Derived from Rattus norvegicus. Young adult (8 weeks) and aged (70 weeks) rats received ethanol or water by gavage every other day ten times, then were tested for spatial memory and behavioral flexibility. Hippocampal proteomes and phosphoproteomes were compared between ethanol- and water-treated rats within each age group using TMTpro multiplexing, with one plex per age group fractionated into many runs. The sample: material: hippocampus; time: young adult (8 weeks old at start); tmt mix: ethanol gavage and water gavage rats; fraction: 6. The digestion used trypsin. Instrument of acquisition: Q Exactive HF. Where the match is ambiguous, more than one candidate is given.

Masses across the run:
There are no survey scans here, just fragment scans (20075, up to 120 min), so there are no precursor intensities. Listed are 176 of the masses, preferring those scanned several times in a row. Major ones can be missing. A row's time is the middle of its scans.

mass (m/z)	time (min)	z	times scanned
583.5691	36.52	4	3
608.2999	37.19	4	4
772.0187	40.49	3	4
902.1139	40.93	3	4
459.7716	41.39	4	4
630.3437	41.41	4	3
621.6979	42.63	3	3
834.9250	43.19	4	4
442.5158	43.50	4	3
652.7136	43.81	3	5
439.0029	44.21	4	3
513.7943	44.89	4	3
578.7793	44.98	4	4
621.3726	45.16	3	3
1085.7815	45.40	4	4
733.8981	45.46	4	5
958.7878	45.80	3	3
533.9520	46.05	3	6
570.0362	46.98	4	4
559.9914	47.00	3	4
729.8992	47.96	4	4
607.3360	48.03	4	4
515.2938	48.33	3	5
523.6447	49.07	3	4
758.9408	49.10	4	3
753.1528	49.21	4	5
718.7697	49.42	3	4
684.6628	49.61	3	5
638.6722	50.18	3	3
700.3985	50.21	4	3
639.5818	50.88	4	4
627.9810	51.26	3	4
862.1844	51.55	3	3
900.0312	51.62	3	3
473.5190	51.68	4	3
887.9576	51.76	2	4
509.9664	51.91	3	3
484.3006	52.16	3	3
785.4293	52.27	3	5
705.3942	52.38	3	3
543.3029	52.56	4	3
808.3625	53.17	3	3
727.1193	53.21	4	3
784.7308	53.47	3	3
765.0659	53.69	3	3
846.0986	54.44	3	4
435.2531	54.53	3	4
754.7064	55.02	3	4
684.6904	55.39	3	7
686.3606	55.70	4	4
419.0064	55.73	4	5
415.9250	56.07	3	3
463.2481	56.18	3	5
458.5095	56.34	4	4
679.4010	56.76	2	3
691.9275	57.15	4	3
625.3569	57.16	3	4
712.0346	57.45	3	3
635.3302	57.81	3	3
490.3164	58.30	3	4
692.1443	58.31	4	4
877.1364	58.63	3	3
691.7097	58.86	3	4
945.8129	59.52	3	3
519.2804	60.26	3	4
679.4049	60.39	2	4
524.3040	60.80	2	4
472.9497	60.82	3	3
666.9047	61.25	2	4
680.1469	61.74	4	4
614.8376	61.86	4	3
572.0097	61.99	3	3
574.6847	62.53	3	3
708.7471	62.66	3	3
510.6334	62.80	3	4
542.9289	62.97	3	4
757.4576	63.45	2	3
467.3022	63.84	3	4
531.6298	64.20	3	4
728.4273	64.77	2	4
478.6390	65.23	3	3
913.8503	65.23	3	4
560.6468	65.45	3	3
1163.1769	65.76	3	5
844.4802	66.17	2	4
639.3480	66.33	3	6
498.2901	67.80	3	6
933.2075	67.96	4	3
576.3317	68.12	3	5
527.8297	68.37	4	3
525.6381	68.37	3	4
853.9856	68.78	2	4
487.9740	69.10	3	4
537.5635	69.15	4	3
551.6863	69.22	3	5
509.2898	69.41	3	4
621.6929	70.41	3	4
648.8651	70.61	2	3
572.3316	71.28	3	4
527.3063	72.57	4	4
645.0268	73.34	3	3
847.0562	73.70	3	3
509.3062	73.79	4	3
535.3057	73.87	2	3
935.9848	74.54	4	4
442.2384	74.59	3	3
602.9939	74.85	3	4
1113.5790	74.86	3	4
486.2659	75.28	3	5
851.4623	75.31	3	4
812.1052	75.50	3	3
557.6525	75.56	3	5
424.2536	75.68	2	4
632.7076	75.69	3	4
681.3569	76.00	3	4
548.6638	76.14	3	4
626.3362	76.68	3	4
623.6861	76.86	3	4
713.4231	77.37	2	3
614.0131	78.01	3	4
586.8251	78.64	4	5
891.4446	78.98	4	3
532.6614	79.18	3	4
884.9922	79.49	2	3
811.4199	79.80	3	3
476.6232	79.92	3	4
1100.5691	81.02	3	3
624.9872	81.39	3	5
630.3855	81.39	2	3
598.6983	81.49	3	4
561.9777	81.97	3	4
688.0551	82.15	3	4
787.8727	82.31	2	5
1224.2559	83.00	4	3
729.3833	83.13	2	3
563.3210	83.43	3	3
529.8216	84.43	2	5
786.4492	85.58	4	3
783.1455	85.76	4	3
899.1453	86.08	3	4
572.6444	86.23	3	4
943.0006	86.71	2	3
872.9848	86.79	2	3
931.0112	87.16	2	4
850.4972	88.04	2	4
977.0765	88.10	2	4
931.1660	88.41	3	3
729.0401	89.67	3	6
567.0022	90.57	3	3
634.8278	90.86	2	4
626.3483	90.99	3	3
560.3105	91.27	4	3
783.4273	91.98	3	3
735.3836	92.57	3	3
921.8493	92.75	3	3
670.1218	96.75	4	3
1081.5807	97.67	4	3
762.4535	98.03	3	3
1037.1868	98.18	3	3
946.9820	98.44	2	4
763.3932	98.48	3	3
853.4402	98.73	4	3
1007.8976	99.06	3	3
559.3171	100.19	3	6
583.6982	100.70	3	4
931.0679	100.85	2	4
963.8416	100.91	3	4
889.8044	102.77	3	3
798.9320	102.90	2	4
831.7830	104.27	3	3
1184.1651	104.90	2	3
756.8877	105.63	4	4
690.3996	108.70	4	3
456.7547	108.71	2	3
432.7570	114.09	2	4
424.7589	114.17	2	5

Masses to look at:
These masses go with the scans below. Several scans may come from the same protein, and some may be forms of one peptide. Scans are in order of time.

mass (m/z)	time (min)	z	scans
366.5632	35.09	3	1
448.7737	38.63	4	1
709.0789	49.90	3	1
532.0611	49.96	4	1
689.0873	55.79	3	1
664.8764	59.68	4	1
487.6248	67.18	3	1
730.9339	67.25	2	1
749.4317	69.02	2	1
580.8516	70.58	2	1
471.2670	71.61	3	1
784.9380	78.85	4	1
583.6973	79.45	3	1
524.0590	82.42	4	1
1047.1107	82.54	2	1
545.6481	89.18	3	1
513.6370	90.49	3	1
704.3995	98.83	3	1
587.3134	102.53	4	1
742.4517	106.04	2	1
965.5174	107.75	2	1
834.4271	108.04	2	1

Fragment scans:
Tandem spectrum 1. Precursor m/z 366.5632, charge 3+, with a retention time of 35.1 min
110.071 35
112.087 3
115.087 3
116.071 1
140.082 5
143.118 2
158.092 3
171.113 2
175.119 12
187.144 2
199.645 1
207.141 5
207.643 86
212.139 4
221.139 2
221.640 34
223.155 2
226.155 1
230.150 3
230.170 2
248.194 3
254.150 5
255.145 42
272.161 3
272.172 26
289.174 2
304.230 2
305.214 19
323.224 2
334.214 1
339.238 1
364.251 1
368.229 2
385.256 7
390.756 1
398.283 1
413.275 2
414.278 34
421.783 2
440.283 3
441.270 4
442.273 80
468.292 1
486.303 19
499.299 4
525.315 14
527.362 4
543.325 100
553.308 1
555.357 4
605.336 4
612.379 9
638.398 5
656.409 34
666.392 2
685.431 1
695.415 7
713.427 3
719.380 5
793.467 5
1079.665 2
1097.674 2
Top candidate: [TMTpro]-HLGTIPR (prob. 99%)
From: Glial fibrillary acidic protein (Gfap, P47819)
Matched peaks: 175.119 = y(1) +R, 272.172 = y(2) +P, 385.256 = y(3) +I, 486.303 = y(4) +T, 543.325 = y(5) +G, 656.409 = y(6) +L, 442.273 = b(1) +[TMTpro]-H, 221.640 = b(1)++, 555.357 = b(2) +L, 612.379 = b(3) +G, 713.427 = b(4) +T, 158.092 = y(1)-NH3, 255.145 = y(2)-NH3, 368.229 = y(3)-NH3, 468.292 = y(4)-H2O, 525.315 = y(5)-H2O, 638.398 = y(6)-H2O, 695.415 = b(4)-H2O, 414.278 = a(1), 527.362 = a(2), 685.431 = a(4), 1097.674 = prec, 143.118 = int(LG-CO), 171.113 = int(LG), 254.150 = int(LGT-H2O), 272.161 = int(LGT), 110.071 = H immonium, 112.087 = R-NH3 immonium, 305.214 = cleaved tag

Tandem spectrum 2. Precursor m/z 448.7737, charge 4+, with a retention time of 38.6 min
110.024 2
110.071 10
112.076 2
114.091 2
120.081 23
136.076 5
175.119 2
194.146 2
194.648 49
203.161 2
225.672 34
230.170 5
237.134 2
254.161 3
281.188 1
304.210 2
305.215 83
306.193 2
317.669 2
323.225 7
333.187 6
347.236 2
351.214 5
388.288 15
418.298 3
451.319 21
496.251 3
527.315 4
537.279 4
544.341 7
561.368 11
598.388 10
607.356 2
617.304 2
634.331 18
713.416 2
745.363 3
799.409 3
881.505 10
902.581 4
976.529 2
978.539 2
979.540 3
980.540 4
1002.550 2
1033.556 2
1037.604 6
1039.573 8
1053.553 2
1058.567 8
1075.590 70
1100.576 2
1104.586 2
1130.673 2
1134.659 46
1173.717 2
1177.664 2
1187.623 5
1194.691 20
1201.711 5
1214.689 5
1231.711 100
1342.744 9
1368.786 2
Top candidate: [TMTpro]-KQPPRPADFK[TMTpro] (prob. 90%)
From: Ras-related protein Rab-12 (Rab12, P35284)
Matched peaks: 451.319 = y(1) +K[TMTpro], 598.388 = y(2) +F, 713.416 = y(3) +D, 881.505 = y(5) +PA, 1037.604 = y(6) +R, 1134.659 = y(7) +P, 1231.711 = y(8) +P, 561.368 = b(2) +[TMTpro]-KQ, 281.188 = b(2)++, 1194.691 = b(8), 1214.689 = y(8)-NH3, 607.356 = y(8)-H2O++, 1342.744 = y(9)-NH3, 544.341 = b(2)-NH3, 1177.664 = b(8)-NH3, 351.214 = int(PPR), 537.279 = int(PRPAD), 634.331 = int(PPRPAD), 120.081 = F immonium, 305.215 = cleaved tag

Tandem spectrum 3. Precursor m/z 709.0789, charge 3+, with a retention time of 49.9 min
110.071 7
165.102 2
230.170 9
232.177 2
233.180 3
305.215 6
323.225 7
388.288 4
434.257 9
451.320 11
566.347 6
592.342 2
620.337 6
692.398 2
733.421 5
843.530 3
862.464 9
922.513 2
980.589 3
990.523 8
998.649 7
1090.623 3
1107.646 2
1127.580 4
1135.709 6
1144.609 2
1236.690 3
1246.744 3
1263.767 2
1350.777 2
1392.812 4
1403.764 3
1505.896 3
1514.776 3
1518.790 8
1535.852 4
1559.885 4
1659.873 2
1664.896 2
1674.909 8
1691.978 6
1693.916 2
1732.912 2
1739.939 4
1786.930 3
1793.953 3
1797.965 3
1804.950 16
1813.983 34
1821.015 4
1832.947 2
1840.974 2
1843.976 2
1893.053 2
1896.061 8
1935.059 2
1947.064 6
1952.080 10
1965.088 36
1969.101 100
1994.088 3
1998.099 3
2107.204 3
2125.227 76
Top candidate: [TMTpro]-EWLEQHK[TMTpro]DK[TMTpro] (prob. 99%)
From: ADP-ribose glycohydrolase MACROD1 (Macrod1, Q8K4G6)
Matched peaks: 451.320 = y(1) +K[TMTpro], 566.347 = y(2) +D, 998.649 = y(3) +K[TMTpro], 1135.709 = y(4) +H, 1263.767 = y(5) +Q, 1392.812 = y(6) +E, 1505.896 = y(7) +L, 1691.978 = y(8) +W, 434.257 = b(1) +[TMTpro]-E, 620.337 = b(2) +W, 733.421 = b(3) +L, 862.464 = b(4) +E, 990.523 = b(5) +Q, 1127.580 = b(6) +H, 1559.885 = b(7) +K[TMTpro], 1674.909 = b(8) +D, 1246.744 = y(5)-NH3, 592.342 = a(2), 2125.227 = prec, 110.071 = H immonium, 305.215 = cleaved tag

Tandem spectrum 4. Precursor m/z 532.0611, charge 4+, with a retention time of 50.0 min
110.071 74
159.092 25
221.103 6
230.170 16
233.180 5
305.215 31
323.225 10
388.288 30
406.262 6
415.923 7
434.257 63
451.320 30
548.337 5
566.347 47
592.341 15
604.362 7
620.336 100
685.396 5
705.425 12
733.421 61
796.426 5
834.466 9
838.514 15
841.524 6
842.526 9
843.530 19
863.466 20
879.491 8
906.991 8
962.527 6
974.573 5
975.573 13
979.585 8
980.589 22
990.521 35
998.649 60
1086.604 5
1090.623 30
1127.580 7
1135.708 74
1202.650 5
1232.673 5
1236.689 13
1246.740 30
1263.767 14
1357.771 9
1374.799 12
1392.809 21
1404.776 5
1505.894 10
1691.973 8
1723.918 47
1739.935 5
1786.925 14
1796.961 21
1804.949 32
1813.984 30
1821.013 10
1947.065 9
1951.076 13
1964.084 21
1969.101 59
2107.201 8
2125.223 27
Same neutral mass as scan 3, in a different charge state and at about the same time. Recurring here: that scan's y(1), y(2), y(3), y(4), y(5), y(6), y(7) and y(8).
Top candidate: [TMTpro]-EWLEQHK[TMTpro]DK[TMTpro] (prob. 99%)
From: ADP-ribose glycohydrolase MACROD1 (Macrod1, Q8K4G6)
Matched peaks: 451.320 = y(1) +K[TMTpro], 566.347 = y(2) +D, 998.649 = y(3) +K[TMTpro], 1135.708 = y(4) +H, 1263.767 = y(5) +Q, 1392.809 = y(6) +E, 1505.894 = y(7) +L, 1691.973 = y(8) +W, 434.257 = b(1) +[TMTpro]-E, 620.336 = b(2) +W, 733.421 = b(3) +L, 990.521 = b(5) +EQ, 1127.580 = b(6) +H, 548.337 = y(2)-H2O, 1246.740 = y(5)-NH3, 1374.799 = y(6)-H2O, 406.262 = a(1), 592.341 = a(2), 705.425 = a(3), 962.527 = a(5), 2125.223 = prec, 685.396 = int(HK[TMTpro]D), 110.071 = H immonium, 159.092 = W immonium, 305.215 = cleaved tag

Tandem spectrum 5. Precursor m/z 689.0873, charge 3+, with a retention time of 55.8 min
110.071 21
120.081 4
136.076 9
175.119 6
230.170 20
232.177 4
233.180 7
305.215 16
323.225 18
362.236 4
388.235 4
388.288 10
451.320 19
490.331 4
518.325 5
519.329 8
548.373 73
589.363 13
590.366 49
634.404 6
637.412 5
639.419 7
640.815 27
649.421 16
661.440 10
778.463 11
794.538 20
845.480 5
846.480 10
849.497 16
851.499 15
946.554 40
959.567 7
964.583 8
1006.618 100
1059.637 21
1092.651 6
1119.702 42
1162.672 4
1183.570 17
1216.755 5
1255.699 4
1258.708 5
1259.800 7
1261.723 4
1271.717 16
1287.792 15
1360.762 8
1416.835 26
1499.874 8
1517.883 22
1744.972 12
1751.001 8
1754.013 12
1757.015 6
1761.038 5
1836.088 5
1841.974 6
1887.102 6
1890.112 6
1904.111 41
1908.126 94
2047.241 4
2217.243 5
Top candidate: [TMTpro]-GK[TMTpro]PDLPAETPK[TMTpro] (prob. 99%)
From: KIAA1671 homolog (Kiaa1671, A0A0G2JZ88)
Matched peaks: 451.320 = y(1) +K[TMTpro], 548.373 = y(2) +P, 649.421 = y(3) +T, 778.463 = y(4) +E, 849.497 = y(5) +A, 946.554 = y(6) +P, 1059.637 = y(7) +L, 1271.717 = y(9) +PD, 362.236 = b(1) +[TMTpro]-G, 794.538 = b(2) +K[TMTpro], 1006.618 = b(4) +PD, 1119.702 = b(5) +L, 1216.755 = b(6) +P, 1287.792 = b(7) +A, 1416.835 = b(8) +E, 1517.883 = b(9) +T, 1499.874 = b(9)-H2O, 1259.800 = a(7), 305.215 = cleaved tag

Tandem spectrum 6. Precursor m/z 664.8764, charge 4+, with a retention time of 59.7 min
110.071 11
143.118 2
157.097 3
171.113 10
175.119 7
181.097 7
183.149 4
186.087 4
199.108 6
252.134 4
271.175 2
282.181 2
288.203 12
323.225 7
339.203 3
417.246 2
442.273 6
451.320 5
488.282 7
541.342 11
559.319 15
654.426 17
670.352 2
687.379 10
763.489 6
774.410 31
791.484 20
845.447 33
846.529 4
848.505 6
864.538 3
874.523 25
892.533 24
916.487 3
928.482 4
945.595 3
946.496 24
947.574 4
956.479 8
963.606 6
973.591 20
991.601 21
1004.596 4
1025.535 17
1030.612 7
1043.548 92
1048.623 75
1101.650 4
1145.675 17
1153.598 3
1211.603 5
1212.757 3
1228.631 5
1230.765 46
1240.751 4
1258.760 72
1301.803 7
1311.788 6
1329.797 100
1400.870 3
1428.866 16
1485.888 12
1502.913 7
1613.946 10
Top candidate: [TMTpro]-HVIHTVGPIAVGQPTASQAAELR (prob. 99%)
From: ADP-ribose glycohydrolase MACROD1 (Macrod1, Q8K4G6)
Matched peaks: 175.119 = y(1) +R, 288.203 = y(2) +L, 417.246 = y(3) +E, 488.282 = y(4) +A, 559.319 = y(5) +A, 687.379 = y(6) +Q, 774.410 = y(7) +S, 845.447 = y(8) +A, 946.496 = y(9) +T, 1043.548 = y(10) +P, 1228.631 = y(12) +GQ, 442.273 = b(1) +[TMTpro]-H, 541.342 = b(2) +V, 271.175 = b(2)++, 654.426 = b(3) +I, 791.484 = b(4) +H, 892.533 = b(5) +T, 991.601 = b(6) +V, 1048.623 = b(7) +G, 1145.675 = b(8) +P, 1258.760 = b(9) +I, 1329.797 = b(10) +A, 1428.866 = b(11) +V, 1485.888 = b(12) +G, 1613.946 = b(13) +Q, 670.352 = y(6)-NH3, 928.482 = y(9)-H2O, 1025.535 = y(10)-H2O, 1153.598 = y(11)-H2O, 1211.603 = y(12)-NH3, 874.523 = b(5)-H2O, 973.591 = b(6)-H2O, 1030.612 = b(7)-H2O, 1240.751 = b(9)-H2O, 1311.788 = b(10)-H2O, 763.489 = a(4), 864.538 = a(5), 963.606 = a(6), 1230.765 = a(9), 1301.803 = a(10), 1400.870 = a(11), 143.118 = int(AV-CO), 157.097 = int(VG), 171.113 = int(AV), 181.097 = int(PT-H2O), 186.087 = int(GQ), 199.108 = int(PT), 282.181 = int(PIA), 339.203 = int(GPIA), 110.071 = H immonium

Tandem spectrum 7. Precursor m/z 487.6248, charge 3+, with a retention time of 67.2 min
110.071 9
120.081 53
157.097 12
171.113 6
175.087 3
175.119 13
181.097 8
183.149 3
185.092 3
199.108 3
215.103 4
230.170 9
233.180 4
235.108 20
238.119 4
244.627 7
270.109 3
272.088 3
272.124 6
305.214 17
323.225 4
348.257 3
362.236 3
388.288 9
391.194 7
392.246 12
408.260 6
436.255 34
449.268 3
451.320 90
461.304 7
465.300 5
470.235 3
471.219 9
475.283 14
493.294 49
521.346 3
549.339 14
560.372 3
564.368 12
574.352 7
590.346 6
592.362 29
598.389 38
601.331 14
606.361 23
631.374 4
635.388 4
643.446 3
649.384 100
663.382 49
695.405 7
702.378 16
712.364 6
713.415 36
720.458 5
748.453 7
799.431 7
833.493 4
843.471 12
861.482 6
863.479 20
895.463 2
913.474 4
Top candidate: [TMTpro]-STVGVDFK[TMTpro] (prob. 99%)
From: Ras-related protein Rab-12 (Rab12, P35284)
Matched peaks: 451.320 = y(1) +K[TMTpro], 598.389 = y(2) +F, 713.415 = y(3) +D, 392.246 = b(1) +[TMTpro]-S, 493.294 = b(2) +T, 592.362 = b(3) +V, 649.384 = b(4) +G, 748.453 = b(5) +V, 863.479 = b(6) +D, 695.405 = y(3)-H2O, 475.283 = b(2)-H2O, 574.352 = b(3)-H2O, 631.374 = b(4)-H2O, 465.300 = a(2), 564.368 = a(3), 720.458 = a(5), 157.097 = int(VG), 215.103 = int(VD), 272.124 = int(GVD), 120.081 = F immonium, 305.214 = cleaved tag

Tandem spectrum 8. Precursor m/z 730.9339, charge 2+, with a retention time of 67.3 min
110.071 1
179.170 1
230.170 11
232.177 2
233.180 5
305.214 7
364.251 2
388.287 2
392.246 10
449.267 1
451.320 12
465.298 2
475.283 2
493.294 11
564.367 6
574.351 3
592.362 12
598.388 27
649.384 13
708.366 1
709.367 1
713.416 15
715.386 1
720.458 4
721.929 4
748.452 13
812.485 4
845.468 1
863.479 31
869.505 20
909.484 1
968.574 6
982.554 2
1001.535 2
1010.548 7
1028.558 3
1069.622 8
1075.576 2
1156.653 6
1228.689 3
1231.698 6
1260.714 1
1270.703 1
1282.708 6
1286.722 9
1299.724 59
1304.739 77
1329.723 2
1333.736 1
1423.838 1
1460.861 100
The same neutral mass as scan 7, in a different charge state and at about the same time. Recurring here: that scan's b(2), b(3), b(4), b(5), b(6), y(1), y(2) and y(3).
Top candidate: [TMTpro]-STVGVDFK[TMTpro] (prob. 99%)
From: Ras-related protein Rab-12 (Rab12, P35284)
Matched peaks: 451.320 = y(1) +K[TMTpro], 598.388 = y(2) +F, 713.416 = y(3) +D, 812.485 = y(4) +V, 869.505 = y(5) +G, 968.574 = y(6) +V, 1069.622 = y(7) +T, 392.246 = b(1) +[TMTpro]-S, 493.294 = b(2) +T, 592.362 = b(3) +V, 649.384 = b(4) +G, 748.452 = b(5) +V, 863.479 = b(6) +D, 1010.548 = b(7) +F, 475.283 = b(2)-H2O, 574.351 = b(3)-H2O, 845.468 = b(6)-H2O, 364.251 = a(1), 465.298 = a(2), 564.367 = a(3), 720.458 = a(5), 982.554 = a(7), 721.929 = prec-H2O++, 1460.861 = prec, 305.214 = cleaved tag

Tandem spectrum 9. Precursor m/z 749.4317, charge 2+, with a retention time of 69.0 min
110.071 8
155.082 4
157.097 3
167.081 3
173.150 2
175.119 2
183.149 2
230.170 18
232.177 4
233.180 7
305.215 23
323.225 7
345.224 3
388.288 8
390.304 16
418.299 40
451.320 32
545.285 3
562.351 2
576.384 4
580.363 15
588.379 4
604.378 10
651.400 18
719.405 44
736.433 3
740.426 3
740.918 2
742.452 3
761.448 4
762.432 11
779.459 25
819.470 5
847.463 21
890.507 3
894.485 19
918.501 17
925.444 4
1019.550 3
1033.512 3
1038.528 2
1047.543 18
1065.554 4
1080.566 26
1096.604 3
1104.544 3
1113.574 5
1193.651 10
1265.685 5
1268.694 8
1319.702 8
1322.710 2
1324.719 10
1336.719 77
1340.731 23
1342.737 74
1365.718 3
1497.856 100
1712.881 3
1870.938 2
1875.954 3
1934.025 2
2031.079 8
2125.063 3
Top candidate: [TMTpro]-LWDQAEK[TMTpro] (prob. 99%)
From: Threonine--tRNA ligase, mitochondrial (Tars2, Q68FW7)
Matched peaks: 451.320 = y(1) +K[TMTpro], 580.363 = y(2) +E, 651.400 = y(3) +A, 779.459 = y(4) +Q, 894.485 = y(5) +D, 1080.566 = y(6) +W, 418.299 = b(1) +[TMTpro]-L, 604.378 = b(2) +W, 719.405 = b(3) +D, 847.463 = b(4) +Q, 918.501 = b(5) +A, 1047.543 = b(6) +E, 562.351 = y(2)-H2O, 761.448 = y(4)-H2O, 762.432 = y(4)-NH3, 390.304 = a(1), 576.384 = a(2), 819.470 = a(4), 890.507 = a(5), 1019.550 = a(6), 740.426 = prec-H2O++, 740.918 = prec-NH3++, 1497.856 = prec, 305.215 = cleaved tag

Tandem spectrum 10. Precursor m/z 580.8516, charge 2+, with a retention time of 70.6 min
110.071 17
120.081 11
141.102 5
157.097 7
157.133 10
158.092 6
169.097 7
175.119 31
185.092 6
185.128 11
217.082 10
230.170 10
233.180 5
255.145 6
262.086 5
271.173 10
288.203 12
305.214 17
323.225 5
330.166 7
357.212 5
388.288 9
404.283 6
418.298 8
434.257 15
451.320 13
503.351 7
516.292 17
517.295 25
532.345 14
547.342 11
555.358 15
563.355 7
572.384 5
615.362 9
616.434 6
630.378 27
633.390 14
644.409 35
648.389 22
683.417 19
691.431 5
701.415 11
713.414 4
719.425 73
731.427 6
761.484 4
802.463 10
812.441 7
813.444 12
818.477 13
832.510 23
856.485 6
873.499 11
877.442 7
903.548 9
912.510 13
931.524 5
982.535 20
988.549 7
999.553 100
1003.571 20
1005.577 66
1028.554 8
Top candidate: [TMTpro]-PDLTAALR (prob. 99%)
From: Glial fibrillary acidic protein (Gfap, P47819) (or a close relative)
Matched peaks: 175.119 = y(1) +R, 288.203 = y(2) +L, 644.409 = y(6), 517.295 = b(2) +[TMTpro]-PD, 630.378 = b(3) +L, 731.427 = b(4) +T, 802.463 = b(5) +A, 873.499 = b(6) +A, 158.092 = y(1)-NH3, 271.173 = y(2)-NH3, 713.414 = b(4)-H2O, 305.214 = cleaved tag

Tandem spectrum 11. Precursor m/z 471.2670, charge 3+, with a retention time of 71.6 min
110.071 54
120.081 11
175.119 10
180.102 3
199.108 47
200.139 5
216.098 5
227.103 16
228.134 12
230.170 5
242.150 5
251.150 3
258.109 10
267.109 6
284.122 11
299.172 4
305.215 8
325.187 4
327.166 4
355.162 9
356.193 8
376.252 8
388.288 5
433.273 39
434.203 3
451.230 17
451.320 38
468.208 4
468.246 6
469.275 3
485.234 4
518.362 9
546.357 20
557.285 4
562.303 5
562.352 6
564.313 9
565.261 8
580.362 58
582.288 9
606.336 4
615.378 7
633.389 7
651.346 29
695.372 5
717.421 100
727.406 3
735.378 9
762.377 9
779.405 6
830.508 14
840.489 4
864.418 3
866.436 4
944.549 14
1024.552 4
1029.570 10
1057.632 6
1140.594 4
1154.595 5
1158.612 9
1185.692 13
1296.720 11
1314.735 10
Top candidate: [TMTpro]-AGLSQSLFER (prob. 99%)
From: Regulator of nonsense transcripts 1 (Upf1, A0A0U1RS25)
Matched peaks: 175.119 = y(1) +R, 451.230 = y(3) +FE, 564.313 = y(4) +L, 651.346 = y(5) +S, 779.405 = y(6) +Q, 866.436 = y(7) +S, 376.252 = b(1) +[TMTpro]-A, 433.273 = b(2) +G, 546.357 = b(3) +L, 633.389 = b(4) +S, 434.203 = y(3)-NH3, 762.377 = y(6)-NH3, 615.378 = b(4)-H2O, 518.362 = a(3), 120.081 = F immonium, 305.215 = cleaved tag

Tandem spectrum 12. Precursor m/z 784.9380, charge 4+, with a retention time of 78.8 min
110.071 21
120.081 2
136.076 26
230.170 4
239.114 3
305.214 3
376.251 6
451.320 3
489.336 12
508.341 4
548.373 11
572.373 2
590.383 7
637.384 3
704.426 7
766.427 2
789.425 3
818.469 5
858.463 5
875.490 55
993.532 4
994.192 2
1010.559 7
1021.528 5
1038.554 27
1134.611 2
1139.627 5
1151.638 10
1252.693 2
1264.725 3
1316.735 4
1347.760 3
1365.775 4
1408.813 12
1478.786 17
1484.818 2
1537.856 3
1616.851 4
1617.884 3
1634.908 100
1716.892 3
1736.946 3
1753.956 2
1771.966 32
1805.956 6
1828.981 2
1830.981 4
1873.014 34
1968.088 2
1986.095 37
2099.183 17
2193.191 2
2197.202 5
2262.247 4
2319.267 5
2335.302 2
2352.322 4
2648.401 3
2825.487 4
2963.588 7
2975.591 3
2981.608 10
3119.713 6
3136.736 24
Top candidate: [TMTpro]-AITNNGYILTHPELRPLYEEGK[TMTpro] (prob. 99%)
From: Voltage-dependent calcium channel subunit alpha-2/delta-3 (Cacna2d3, Q8CFG5)
Matched peaks: 451.320 = y(1) +K[TMTpro], 508.341 = y(2) +G, 637.384 = y(3) +E, 766.427 = y(4) +E, 1139.627 = y(7) +PLY, 1408.813 = y(9) +LR, 1537.856 = y(10) +E, 1634.908 = y(11) +P, 1771.966 = y(12) +H, 1873.014 = y(13) +T, 1986.095 = y(14) +L, 2099.183 = y(15) +I, 2262.247 = y(16) +Y, 2319.267 = y(17) +G, 2648.401 = y(20) +TNN, 376.251 = b(1) +[TMTpro]-A, 489.336 = b(2) +I, 590.383 = b(3) +T, 704.426 = b(4) +N, 818.469 = b(5) +N, 875.490 = b(6) +G, 1038.554 = b(7) +Y, 1151.638 = b(8) +I, 1264.725 = b(9) +L, 1365.775 = b(10) +T, 1617.884 = y(11)-NH3, 1753.956 = y(12)-H2O, 1968.088 = y(14)-H2O, 572.373 = b(3)-H2O, 858.463 = b(6)-NH3, 1021.528 = b(7)-NH3, 1134.611 = b(8)-NH3, 1347.760 = b(10)-H2O, 1484.818 = b(11)-H2O, 1010.559 = a(7), 3136.736 = prec, 239.114 = int(TH), 110.071 = H immonium, 136.076 = Y immonium, 305.214 = cleaved tag

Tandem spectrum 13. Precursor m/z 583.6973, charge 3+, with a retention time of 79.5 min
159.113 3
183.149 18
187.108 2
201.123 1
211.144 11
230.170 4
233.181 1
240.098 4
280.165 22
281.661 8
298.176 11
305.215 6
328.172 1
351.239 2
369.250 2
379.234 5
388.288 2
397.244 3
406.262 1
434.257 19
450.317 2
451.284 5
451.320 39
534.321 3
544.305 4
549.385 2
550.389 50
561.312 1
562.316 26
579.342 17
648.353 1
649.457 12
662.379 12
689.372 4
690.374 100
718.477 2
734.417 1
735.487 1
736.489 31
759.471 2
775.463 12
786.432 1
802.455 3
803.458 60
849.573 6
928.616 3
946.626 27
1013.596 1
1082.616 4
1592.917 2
Top candidate: [TMTpro]-EQQIPLSVVK[TMTpro] (prob. 99%)
From: Voltage-dependent calcium channel subunit alpha-2/delta-3 (Cacna2d3, Q8CFG5)
Matched peaks: 451.320 = y(1) +K[TMTpro], 550.389 = y(2) +V, 649.457 = y(3) +V, 736.489 = y(4) +S, 849.573 = y(5) +L, 946.626 = y(6) +P, 434.257 = b(1) +[TMTpro]-E, 562.316 = b(2) +Q, 690.374 = b(3) +Q, 803.458 = b(4) +I, 1013.596 = b(6) +PL, 718.477 = y(4)-H2O, 928.616 = y(6)-H2O, 544.305 = b(2)-H2O, 786.432 = b(4)-NH3, 1082.616 = b(7)-H2O, 406.262 = a(1), 534.321 = a(2), 662.379 = a(3), 775.463 = a(4), 159.113 = int(SV-CO), 183.149 = int(IP-CO), 187.108 = int(SV), 201.123 = int(LS), 211.144 = int(IP), 280.165 = int(PLS-H2O), 298.176 = int(PLS), 397.244 = int(PLSV), 305.215 = cleaved tag

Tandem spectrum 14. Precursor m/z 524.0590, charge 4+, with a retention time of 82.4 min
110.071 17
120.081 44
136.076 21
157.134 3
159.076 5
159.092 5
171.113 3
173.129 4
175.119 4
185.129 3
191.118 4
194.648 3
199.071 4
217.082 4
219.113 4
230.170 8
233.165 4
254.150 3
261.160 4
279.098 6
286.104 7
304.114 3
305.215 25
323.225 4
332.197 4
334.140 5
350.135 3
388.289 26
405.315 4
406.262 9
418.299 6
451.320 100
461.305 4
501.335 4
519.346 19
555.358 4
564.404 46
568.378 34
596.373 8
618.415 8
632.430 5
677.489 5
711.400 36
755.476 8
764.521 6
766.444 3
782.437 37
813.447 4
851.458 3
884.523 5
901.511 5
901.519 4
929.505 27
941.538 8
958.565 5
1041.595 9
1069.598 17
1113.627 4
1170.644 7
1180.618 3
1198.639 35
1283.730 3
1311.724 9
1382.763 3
Top candidate: K[TMTpro]YDAFLASESLIK[TMTpro] (prob. 98%)
From: Large ribosomal subunit protein uL1 (Rpl10a, P62907)
Matched peaks: 451.320 = y(1) +K[TMTpro], 564.404 = y(2) +I, 677.489 = y(3) +L, 764.521 = y(4) +S, 596.373 = b(2) +K[TMTpro]Y, 711.400 = b(3) +D, 782.437 = b(4) +A, 929.505 = b(5) +F, 1113.627 = b(7) +LA, 813.447 = b(12)-NH3++, 405.315 = a(1), 568.378 = a(2), 901.511 = a(5), 157.134 = int(LA-CO), 159.076 = int(AS), 185.129 = int(LA), 191.118 = int(AF-CO), 199.071 = int(SE-H2O), 217.082 = int(SE), 219.113 = int(AF), 233.165 = int(FL-CO), 261.160 = int(FL), 279.098 = int(YD), 286.104 = int(SES-H2O), 304.114 = int(SES), 332.197 = int(AFL), 334.140 = int(DAF), 350.135 = int(YDA), 120.081 = F immonium, 136.076 = Y immonium, 305.215 = cleaved tag

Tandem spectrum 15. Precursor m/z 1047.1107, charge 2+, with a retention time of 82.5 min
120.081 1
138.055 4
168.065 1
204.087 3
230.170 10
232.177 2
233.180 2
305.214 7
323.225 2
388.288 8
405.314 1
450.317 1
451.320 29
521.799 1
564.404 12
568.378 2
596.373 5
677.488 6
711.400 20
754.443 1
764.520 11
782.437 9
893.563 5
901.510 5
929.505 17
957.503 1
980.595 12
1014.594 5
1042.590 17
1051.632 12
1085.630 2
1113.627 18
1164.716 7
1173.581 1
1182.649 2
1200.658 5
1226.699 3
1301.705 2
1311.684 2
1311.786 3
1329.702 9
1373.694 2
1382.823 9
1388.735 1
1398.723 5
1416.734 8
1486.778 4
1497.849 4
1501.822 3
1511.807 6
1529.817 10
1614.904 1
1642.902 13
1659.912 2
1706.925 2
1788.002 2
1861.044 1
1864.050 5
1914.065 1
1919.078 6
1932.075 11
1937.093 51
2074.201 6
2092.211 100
The same neutral mass as scan 14, in a different charge state and at about the same time. Recurring here: scan 14's b(3), b(4), b(5), b(7), y(1), y(2), y(3) and y(4).
Top candidate: K[TMTpro]YDAFLASESLIK[TMTpro] (prob. 90%); [TMTpro]-KYDAFLASESLIK[TMTpro] (prob. 5%)
Same sequence; the site is what is uncertain.
From: Large ribosomal subunit protein uL1 (Rpl10a, P62907)
Matched peaks for the leading candidate: 451.320 = y(1) +K[TMTpro], 564.404 = y(2) +I, 677.488 = y(3) +L, 764.520 = y(4) +S, 893.563 = y(5) +E, 980.595 = y(6) +S, 1051.632 = y(7) +A, 1164.716 = y(8) +L, 1311.786 = y(9) +F, 1382.823 = y(10) +A, 1497.849 = y(11) +D, 596.373 = b(2) +K[TMTpro]Y, 711.400 = b(3) +D, 782.437 = b(4) +A, 929.505 = b(5) +F, 1042.590 = b(6) +L, 521.799 = b(6)++, 1113.627 = b(7) +A, 1200.658 = b(8) +S, 1329.702 = b(9) +E, 1416.734 = b(10) +S, 1529.817 = b(11) +L, 1642.902 = b(12) +I, 1182.649 = b(8)-H2O, 1311.684 = b(9)-H2O, 1398.723 = b(10)-H2O, 1511.807 = b(11)-H2O, 405.314 = a(1), 568.378 = a(2), 754.443 = a(4), 901.510 = a(5), 1014.594 = a(6), 1085.630 = a(7), 1301.705 = a(9), 1388.735 = a(10), 1501.822 = a(11), 1614.904 = a(12), 120.081 = F immonium, 305.214 = cleaved tag

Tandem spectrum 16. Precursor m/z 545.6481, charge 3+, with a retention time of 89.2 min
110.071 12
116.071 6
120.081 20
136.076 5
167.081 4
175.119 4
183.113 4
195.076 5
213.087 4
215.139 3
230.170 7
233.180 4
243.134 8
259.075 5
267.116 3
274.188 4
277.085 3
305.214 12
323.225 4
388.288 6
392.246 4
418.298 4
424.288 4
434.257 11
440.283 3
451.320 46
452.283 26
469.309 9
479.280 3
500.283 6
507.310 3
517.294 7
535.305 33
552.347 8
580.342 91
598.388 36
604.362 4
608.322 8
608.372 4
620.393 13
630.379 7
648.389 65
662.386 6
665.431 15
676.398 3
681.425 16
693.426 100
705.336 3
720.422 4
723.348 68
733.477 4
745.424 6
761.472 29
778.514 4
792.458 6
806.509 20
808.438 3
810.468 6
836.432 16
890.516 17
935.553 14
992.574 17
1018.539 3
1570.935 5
Top candidate: [TMTpro]-ETLLEM[Oxidation]FK[TMTpro] (prob. 99%)
From: Threonine--tRNA ligase 1, cytoplasmic (Tars1, Q5XHY5)
Matched peaks: 451.320 = y(1) +K[TMTpro], 598.388 = y(2) +F, 745.424 = y(3) +M[Oxidation], 434.257 = b(1) +[TMTpro]-E, 535.305 = b(2) +T, 648.389 = b(3) +L, 761.472 = b(4) +L, 890.516 = b(5) +E, 681.425 = y(3)-CH4SO, 810.468 = y(4)-CH4SO, 517.294 = b(2)-H2O, 630.379 = b(3)-H2O, 507.310 = a(2), 620.393 = a(3), 733.477 = a(4), 120.081 = F immonium, 305.214 = cleaved tag

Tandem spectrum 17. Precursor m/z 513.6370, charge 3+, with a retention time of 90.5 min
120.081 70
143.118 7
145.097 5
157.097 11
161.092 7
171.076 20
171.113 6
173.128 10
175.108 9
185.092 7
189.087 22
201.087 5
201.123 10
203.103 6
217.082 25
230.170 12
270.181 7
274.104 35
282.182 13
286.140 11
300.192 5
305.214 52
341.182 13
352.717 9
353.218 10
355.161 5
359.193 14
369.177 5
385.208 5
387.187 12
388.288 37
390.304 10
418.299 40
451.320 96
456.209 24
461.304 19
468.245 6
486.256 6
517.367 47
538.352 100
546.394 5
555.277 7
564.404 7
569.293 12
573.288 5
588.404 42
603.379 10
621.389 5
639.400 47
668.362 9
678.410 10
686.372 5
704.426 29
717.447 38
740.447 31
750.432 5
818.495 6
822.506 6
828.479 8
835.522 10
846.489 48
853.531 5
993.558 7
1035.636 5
Top candidate: TDGLVSLLTTSK[TMTpro] (prob. 99%)
From: Galactokinase (Galk1, A0A8I6ARU6)
Matched peaks: 451.320 = y(1) +K[TMTpro], 538.352 = y(2) +S, 639.400 = y(3) +T, 740.447 = y(4) +T, 853.531 = y(5) +L, 217.082 = b(2) +TD, 274.104 = b(3) +G, 387.187 = b(4) +L, 486.256 = b(5) +V, 573.288 = b(6) +S, 686.372 = b(7) +L, 621.389 = y(3)-H2O, 835.522 = y(5)-H2O, 1035.636 = y(7)-H2O, 369.177 = b(4)-H2O, 468.245 = b(5)-H2O, 555.277 = b(6)-H2O, 668.362 = b(7)-H2O, 189.087 = a(2), 359.193 = a(4), 270.181 = int(GLV), 282.182 = int(LVS-H2O), 286.140 = int(DGL), 300.192 = int(LVS), 385.208 = int(DGLV), 305.214 = cleaved tag

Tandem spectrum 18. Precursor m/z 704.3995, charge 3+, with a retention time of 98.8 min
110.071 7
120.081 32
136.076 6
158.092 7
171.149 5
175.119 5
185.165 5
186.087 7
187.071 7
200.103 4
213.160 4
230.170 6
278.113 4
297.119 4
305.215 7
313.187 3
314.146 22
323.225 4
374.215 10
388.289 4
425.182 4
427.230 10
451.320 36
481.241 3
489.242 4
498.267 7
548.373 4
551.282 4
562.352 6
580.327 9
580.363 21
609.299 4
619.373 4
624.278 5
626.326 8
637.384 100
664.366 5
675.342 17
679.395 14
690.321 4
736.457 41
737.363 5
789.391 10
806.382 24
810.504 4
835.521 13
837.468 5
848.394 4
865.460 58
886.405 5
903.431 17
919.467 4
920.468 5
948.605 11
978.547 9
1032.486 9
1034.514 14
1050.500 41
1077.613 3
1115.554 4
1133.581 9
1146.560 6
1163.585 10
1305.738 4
Top candidate: NAQLAQYNFILVVGEK[TMTpro] (prob. 99%)
From: Threonine--tRNA ligase 1, cytoplasmic (Tars1, Q5XHY5)
Matched peaks: 451.320 = y(1) +K[TMTpro], 580.363 = y(2) +E, 637.384 = y(3) +G, 736.457 = y(4) +V, 835.521 = y(5) +V, 948.605 = y(6) +L, 186.087 = b(2) +NA, 314.146 = b(3) +Q, 427.230 = b(4) +L, 498.267 = b(5) +A, 626.326 = b(6) +Q, 789.391 = b(7) +Y, 903.431 = b(8) +N, 1050.500 = b(9) +F, 1163.585 = b(10) +I, 562.352 = y(2)-H2O, 619.373 = y(3)-H2O, 297.119 = b(3)-NH3, 481.241 = b(5)-NH3, 609.299 = b(6)-NH3, 886.405 = b(8)-NH3, 1032.486 = b(9)-H2O, 1146.560 = b(10)-NH3, 158.092 = a(2), 185.165 = int(LV-CO), 187.071 = int(GE), 200.103 = int(AQ), 213.160 = int(LV), 278.113 = int(YN), 313.187 = int(AQL), 425.182 = int(YNF), 120.081 = F immonium, 136.076 = Y immonium, 305.215 = cleaved tag

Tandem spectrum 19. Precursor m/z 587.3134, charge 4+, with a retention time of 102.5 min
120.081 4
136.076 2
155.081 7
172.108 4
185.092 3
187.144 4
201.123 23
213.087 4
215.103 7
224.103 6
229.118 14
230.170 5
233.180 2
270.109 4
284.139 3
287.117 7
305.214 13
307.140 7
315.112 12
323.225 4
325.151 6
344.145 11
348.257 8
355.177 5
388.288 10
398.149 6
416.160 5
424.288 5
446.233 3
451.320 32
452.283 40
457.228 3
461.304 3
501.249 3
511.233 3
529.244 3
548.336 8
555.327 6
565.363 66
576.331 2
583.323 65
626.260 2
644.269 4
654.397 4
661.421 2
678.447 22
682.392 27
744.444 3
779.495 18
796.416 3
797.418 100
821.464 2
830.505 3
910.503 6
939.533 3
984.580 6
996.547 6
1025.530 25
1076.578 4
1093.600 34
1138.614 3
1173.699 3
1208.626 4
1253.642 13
Top candidate: [TMTpro]-FMVDIDLDPGC[Carbamidomethyl]TLNK[TMTpro] (prob. 99%)
From: Threonine--tRNA ligase 1, cytoplasmic (Tars1, Q5XHY5)
Matched peaks: 451.320 = y(1) +K[TMTpro], 565.363 = y(2) +N, 678.447 = y(3) +L, 779.495 = y(4) +T, 939.533 = y(5) +C[Carbamidomethyl], 996.547 = y(6) +G, 1093.600 = y(7) +P, 1208.626 = y(8) +D, 452.283 = b(1) +[TMTpro]-F, 583.323 = b(2) +M, 682.392 = b(3) +V, 797.418 = b(4) +D, 910.503 = b(5) +I, 1025.530 = b(6) +D, 1138.614 = b(7) +L, 1253.642 = b(8) +D, 548.336 = y(2)-NH3, 661.421 = y(3)-NH3, 1076.578 = y(7)-NH3, 424.288 = a(1), 555.327 = a(2), 654.397 = a(3), 155.081 = int(PG), 185.092 = int(DP-CO), 201.123 = int(DI-CO), 213.087 = int(DP), 215.103 = int(VD), 229.118 = int(DI), 270.109 = int(DPG), 315.112 = int(PGC[Carbamidomethyl]), 344.145 = int(DID), 416.160 = int(PGC[Carbamidomethyl]T), 457.228 = int(DIDL), 529.244 = int(PGC[Carbamidomethyl]TL), 120.081 = F immonium, 305.214 = cleaved tag

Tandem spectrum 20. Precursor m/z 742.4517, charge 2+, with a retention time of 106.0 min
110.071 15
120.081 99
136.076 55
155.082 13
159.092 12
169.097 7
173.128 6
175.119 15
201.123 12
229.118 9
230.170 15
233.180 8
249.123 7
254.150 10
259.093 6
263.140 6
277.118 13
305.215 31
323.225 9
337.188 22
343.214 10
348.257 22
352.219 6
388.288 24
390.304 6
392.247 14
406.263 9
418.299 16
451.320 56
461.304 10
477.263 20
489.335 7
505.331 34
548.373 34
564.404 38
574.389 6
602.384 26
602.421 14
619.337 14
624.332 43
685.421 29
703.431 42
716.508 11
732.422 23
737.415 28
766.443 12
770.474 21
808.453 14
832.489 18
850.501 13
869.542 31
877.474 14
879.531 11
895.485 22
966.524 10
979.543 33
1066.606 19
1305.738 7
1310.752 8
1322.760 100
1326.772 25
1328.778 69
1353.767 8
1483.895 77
Top candidate: [TMTpro]-IYNALVAFIR (prob. 90%)
From: Threonine--tRNA ligase, mitochondrial (Tars2, Q68FW7)
Matched peaks: 175.119 = y(1) +R, 1066.606 = y(9), 418.299 = b(1) +[TMTpro]-I, 766.443 = b(4) +YNA, 879.531 = b(5) +L, 390.304 = a(1), 1483.895 = prec, 120.081 = F immonium, 136.076 = Y immonium, 305.215 = cleaved tag

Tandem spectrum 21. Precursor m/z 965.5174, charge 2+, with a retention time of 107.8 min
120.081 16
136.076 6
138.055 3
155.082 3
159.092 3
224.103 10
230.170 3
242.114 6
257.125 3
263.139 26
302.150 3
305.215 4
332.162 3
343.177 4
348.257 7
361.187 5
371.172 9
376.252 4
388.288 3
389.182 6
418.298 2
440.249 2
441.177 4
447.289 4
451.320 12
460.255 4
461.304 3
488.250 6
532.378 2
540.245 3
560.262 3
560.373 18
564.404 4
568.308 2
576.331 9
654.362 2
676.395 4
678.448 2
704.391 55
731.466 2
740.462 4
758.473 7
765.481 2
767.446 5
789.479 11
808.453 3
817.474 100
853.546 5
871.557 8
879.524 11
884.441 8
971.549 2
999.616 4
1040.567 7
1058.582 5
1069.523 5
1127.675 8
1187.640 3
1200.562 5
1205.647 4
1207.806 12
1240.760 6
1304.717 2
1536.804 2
Top candidate: [TMTpro]-AAEQIPGSFVYSIPF (prob. 99%)
From: Voltage-dependent calcium channel subunit alpha-2/delta-3 (Cacna2d3, Q8CFG5)
Matched peaks: 263.139 = y(2) +PF, 376.252 = b(1) +[TMTpro]-A, 447.289 = b(2) +A, 576.331 = b(3) +E, 704.391 = b(4) +Q, 817.474 = b(5) +I, 971.549 = b(7) +PG, 1058.582 = b(8) +S, 1205.647 = b(9) +F, 1304.717 = b(10) +V, 1040.567 = b(8)-H2O, 1187.640 = b(9)-H2O, 1536.804 = b(12)-H2O, 348.257 = a(1), 676.395 = a(4), 789.479 = a(5), 155.082 = int(PG), 224.103 = int(PGS-H2O), 242.114 = int(PGS), 389.182 = int(PGSF), 488.250 = int(PGSFV), 120.081 = F immonium, 136.076 = Y immonium, 305.215 = cleaved tag

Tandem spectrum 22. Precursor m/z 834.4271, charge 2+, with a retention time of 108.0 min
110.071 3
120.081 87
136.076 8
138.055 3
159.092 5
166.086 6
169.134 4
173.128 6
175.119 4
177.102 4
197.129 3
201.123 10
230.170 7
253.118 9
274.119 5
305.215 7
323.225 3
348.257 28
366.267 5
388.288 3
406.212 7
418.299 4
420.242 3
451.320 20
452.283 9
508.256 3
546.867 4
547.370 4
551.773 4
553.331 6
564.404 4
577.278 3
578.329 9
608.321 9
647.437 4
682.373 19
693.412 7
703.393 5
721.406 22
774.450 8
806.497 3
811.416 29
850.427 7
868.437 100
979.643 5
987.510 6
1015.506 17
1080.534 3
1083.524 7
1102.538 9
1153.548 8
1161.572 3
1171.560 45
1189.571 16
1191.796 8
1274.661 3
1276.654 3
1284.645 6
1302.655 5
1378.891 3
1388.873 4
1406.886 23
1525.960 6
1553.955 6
Top candidate: [TMTpro]-FTEEGFSSLISF (prob. 99%)
From: Electrogenic sodium bicarbonate cotransporter 1 (Slc4a4, Q9JI66)
Matched peaks: 166.086 = y(1) +F, 253.118 = y(2) +S, 452.283 = b(1) +[TMTpro]-F, 553.331 = b(2) +T, 682.373 = b(3) +E, 811.416 = b(4) +E, 868.437 = b(5) +G, 1015.506 = b(6) +F, 1102.538 = b(7) +S, 1189.571 = b(8) +S, 1302.655 = b(9) +L, 850.427 = b(5)-H2O, 1171.560 = b(8)-H2O, 1284.645 = b(9)-H2O, 987.510 = a(6), 1161.572 = a(8), 1274.661 = a(9), 173.128 = int(SL-CO), 201.123 = int(SL), 120.081 = F immonium, 305.215 = cleaved tag

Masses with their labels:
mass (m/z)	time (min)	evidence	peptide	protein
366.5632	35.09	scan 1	[TMTpro]-HLGTIPR	Gfap
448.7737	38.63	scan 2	[TMTpro]-KQPPRPADFK[TMTpro]	Rab12
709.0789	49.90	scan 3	[TMTpro]-EWLEQHK[TMTpro]DK[TMTpro]	Macrod1
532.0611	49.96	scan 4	[TMTpro]-EWLEQHK[TMTpro]DK[TMTpro]	Macrod1
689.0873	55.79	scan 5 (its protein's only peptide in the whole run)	[TMTpro]-GK[TMTpro]PDLPAETPK[TMTpro]	KIAA1671 homolog (A0A0G2JZ88) (rests on one peptide)
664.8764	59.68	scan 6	[TMTpro]-HVIHTVGPIAVGQPTASQAAELR	Macrod1
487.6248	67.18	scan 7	[TMTpro]-STVGVDFK[TMTpro]	Rab12
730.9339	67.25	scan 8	[TMTpro]-STVGVDFK[TMTpro]	Rab12
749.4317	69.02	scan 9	[TMTpro]-LWDQAEK[TMTpro]	Tars2
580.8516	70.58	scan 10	[TMTpro]-PDLTAALR	Gfap (or a close relative)
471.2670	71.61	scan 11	[TMTpro]-AGLSQSLFER	Upf1
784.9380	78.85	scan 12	[TMTpro]-AITNNGYILTHPELRPLYEEGK[TMTpro]	Cacna2d3
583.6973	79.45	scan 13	[TMTpro]-EQQIPLSVVK[TMTpro]	Cacna2d3
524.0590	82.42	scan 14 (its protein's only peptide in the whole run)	K[TMTpro]YDAFLASESLIK[TMTpro]	Rpl10a (rests on one peptide)
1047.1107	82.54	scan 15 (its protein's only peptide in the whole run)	K[TMTpro]YDAFLASESLIK[TMTpro] (site uncertain)	Rpl10a (rests on one peptide)
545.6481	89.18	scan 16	[TMTpro]-ETLLEM[Oxidation]FK[TMTpro]	Tars1
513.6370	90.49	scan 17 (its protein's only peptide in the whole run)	TDGLVSLLTTSK[TMTpro]	Galk1 (rests on one peptide)
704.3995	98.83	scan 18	NAQLAQYNFILVVGEK[TMTpro]	Tars1
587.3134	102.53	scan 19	[TMTpro]-FMVDIDLDPGC[Carbamidomethyl]TLNK[TMTpro]	Tars1
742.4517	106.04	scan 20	[TMTpro]-IYNALVAFIR	Tars2
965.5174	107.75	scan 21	[TMTpro]-AAEQIPGSFVYSIPF	Cacna2d3
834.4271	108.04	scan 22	[TMTpro]-FTEEGFSSLISF	Slc4a4

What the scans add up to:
- Scans 1 and 10: 2 peptides of Glial fibrillary acidic protein (Gfap, P47819). These scans cover residues 28-34 and 227-234 of its 430 residues. 1 of the peptides could also come from a close relative.
- Scans 2, 7 and 8: 2 peptides of Ras-related protein Rab-12 (Rab12, P35284). These scans cover residues 32-41 and 72-79 of its 243 residues.
- Scans 3, 4 and 6: 2 peptides of ADP-ribose glycohydrolase MACROD1 (Macrod1, Q8K4G6). These scans cover residues 155-177 and 222-230 of its 258 residues.
- Scans 9 and 20: 2 peptides of Threonine--tRNA ligase, mitochondrial (Tars2, Q68FW7). These scans cover residues 336-345 and 512-518 of its 723 residues.
- Scans 12, 13 and 21: 3 peptides of Voltage-dependent calcium channel subunit alpha-2/delta-3 (Cacna2d3, Q8CFG5). These scans cover residues 34-43, 520-541 and 767-781 of its 1085 residues.
- Scans 16, 18 and 19: 3 peptides of Threonine--tRNA ligase 1, cytoplasmic (Tars1, Q5XHY5). These scans cover residues 196-203, 618-632 and 636-651 of its 695 residues.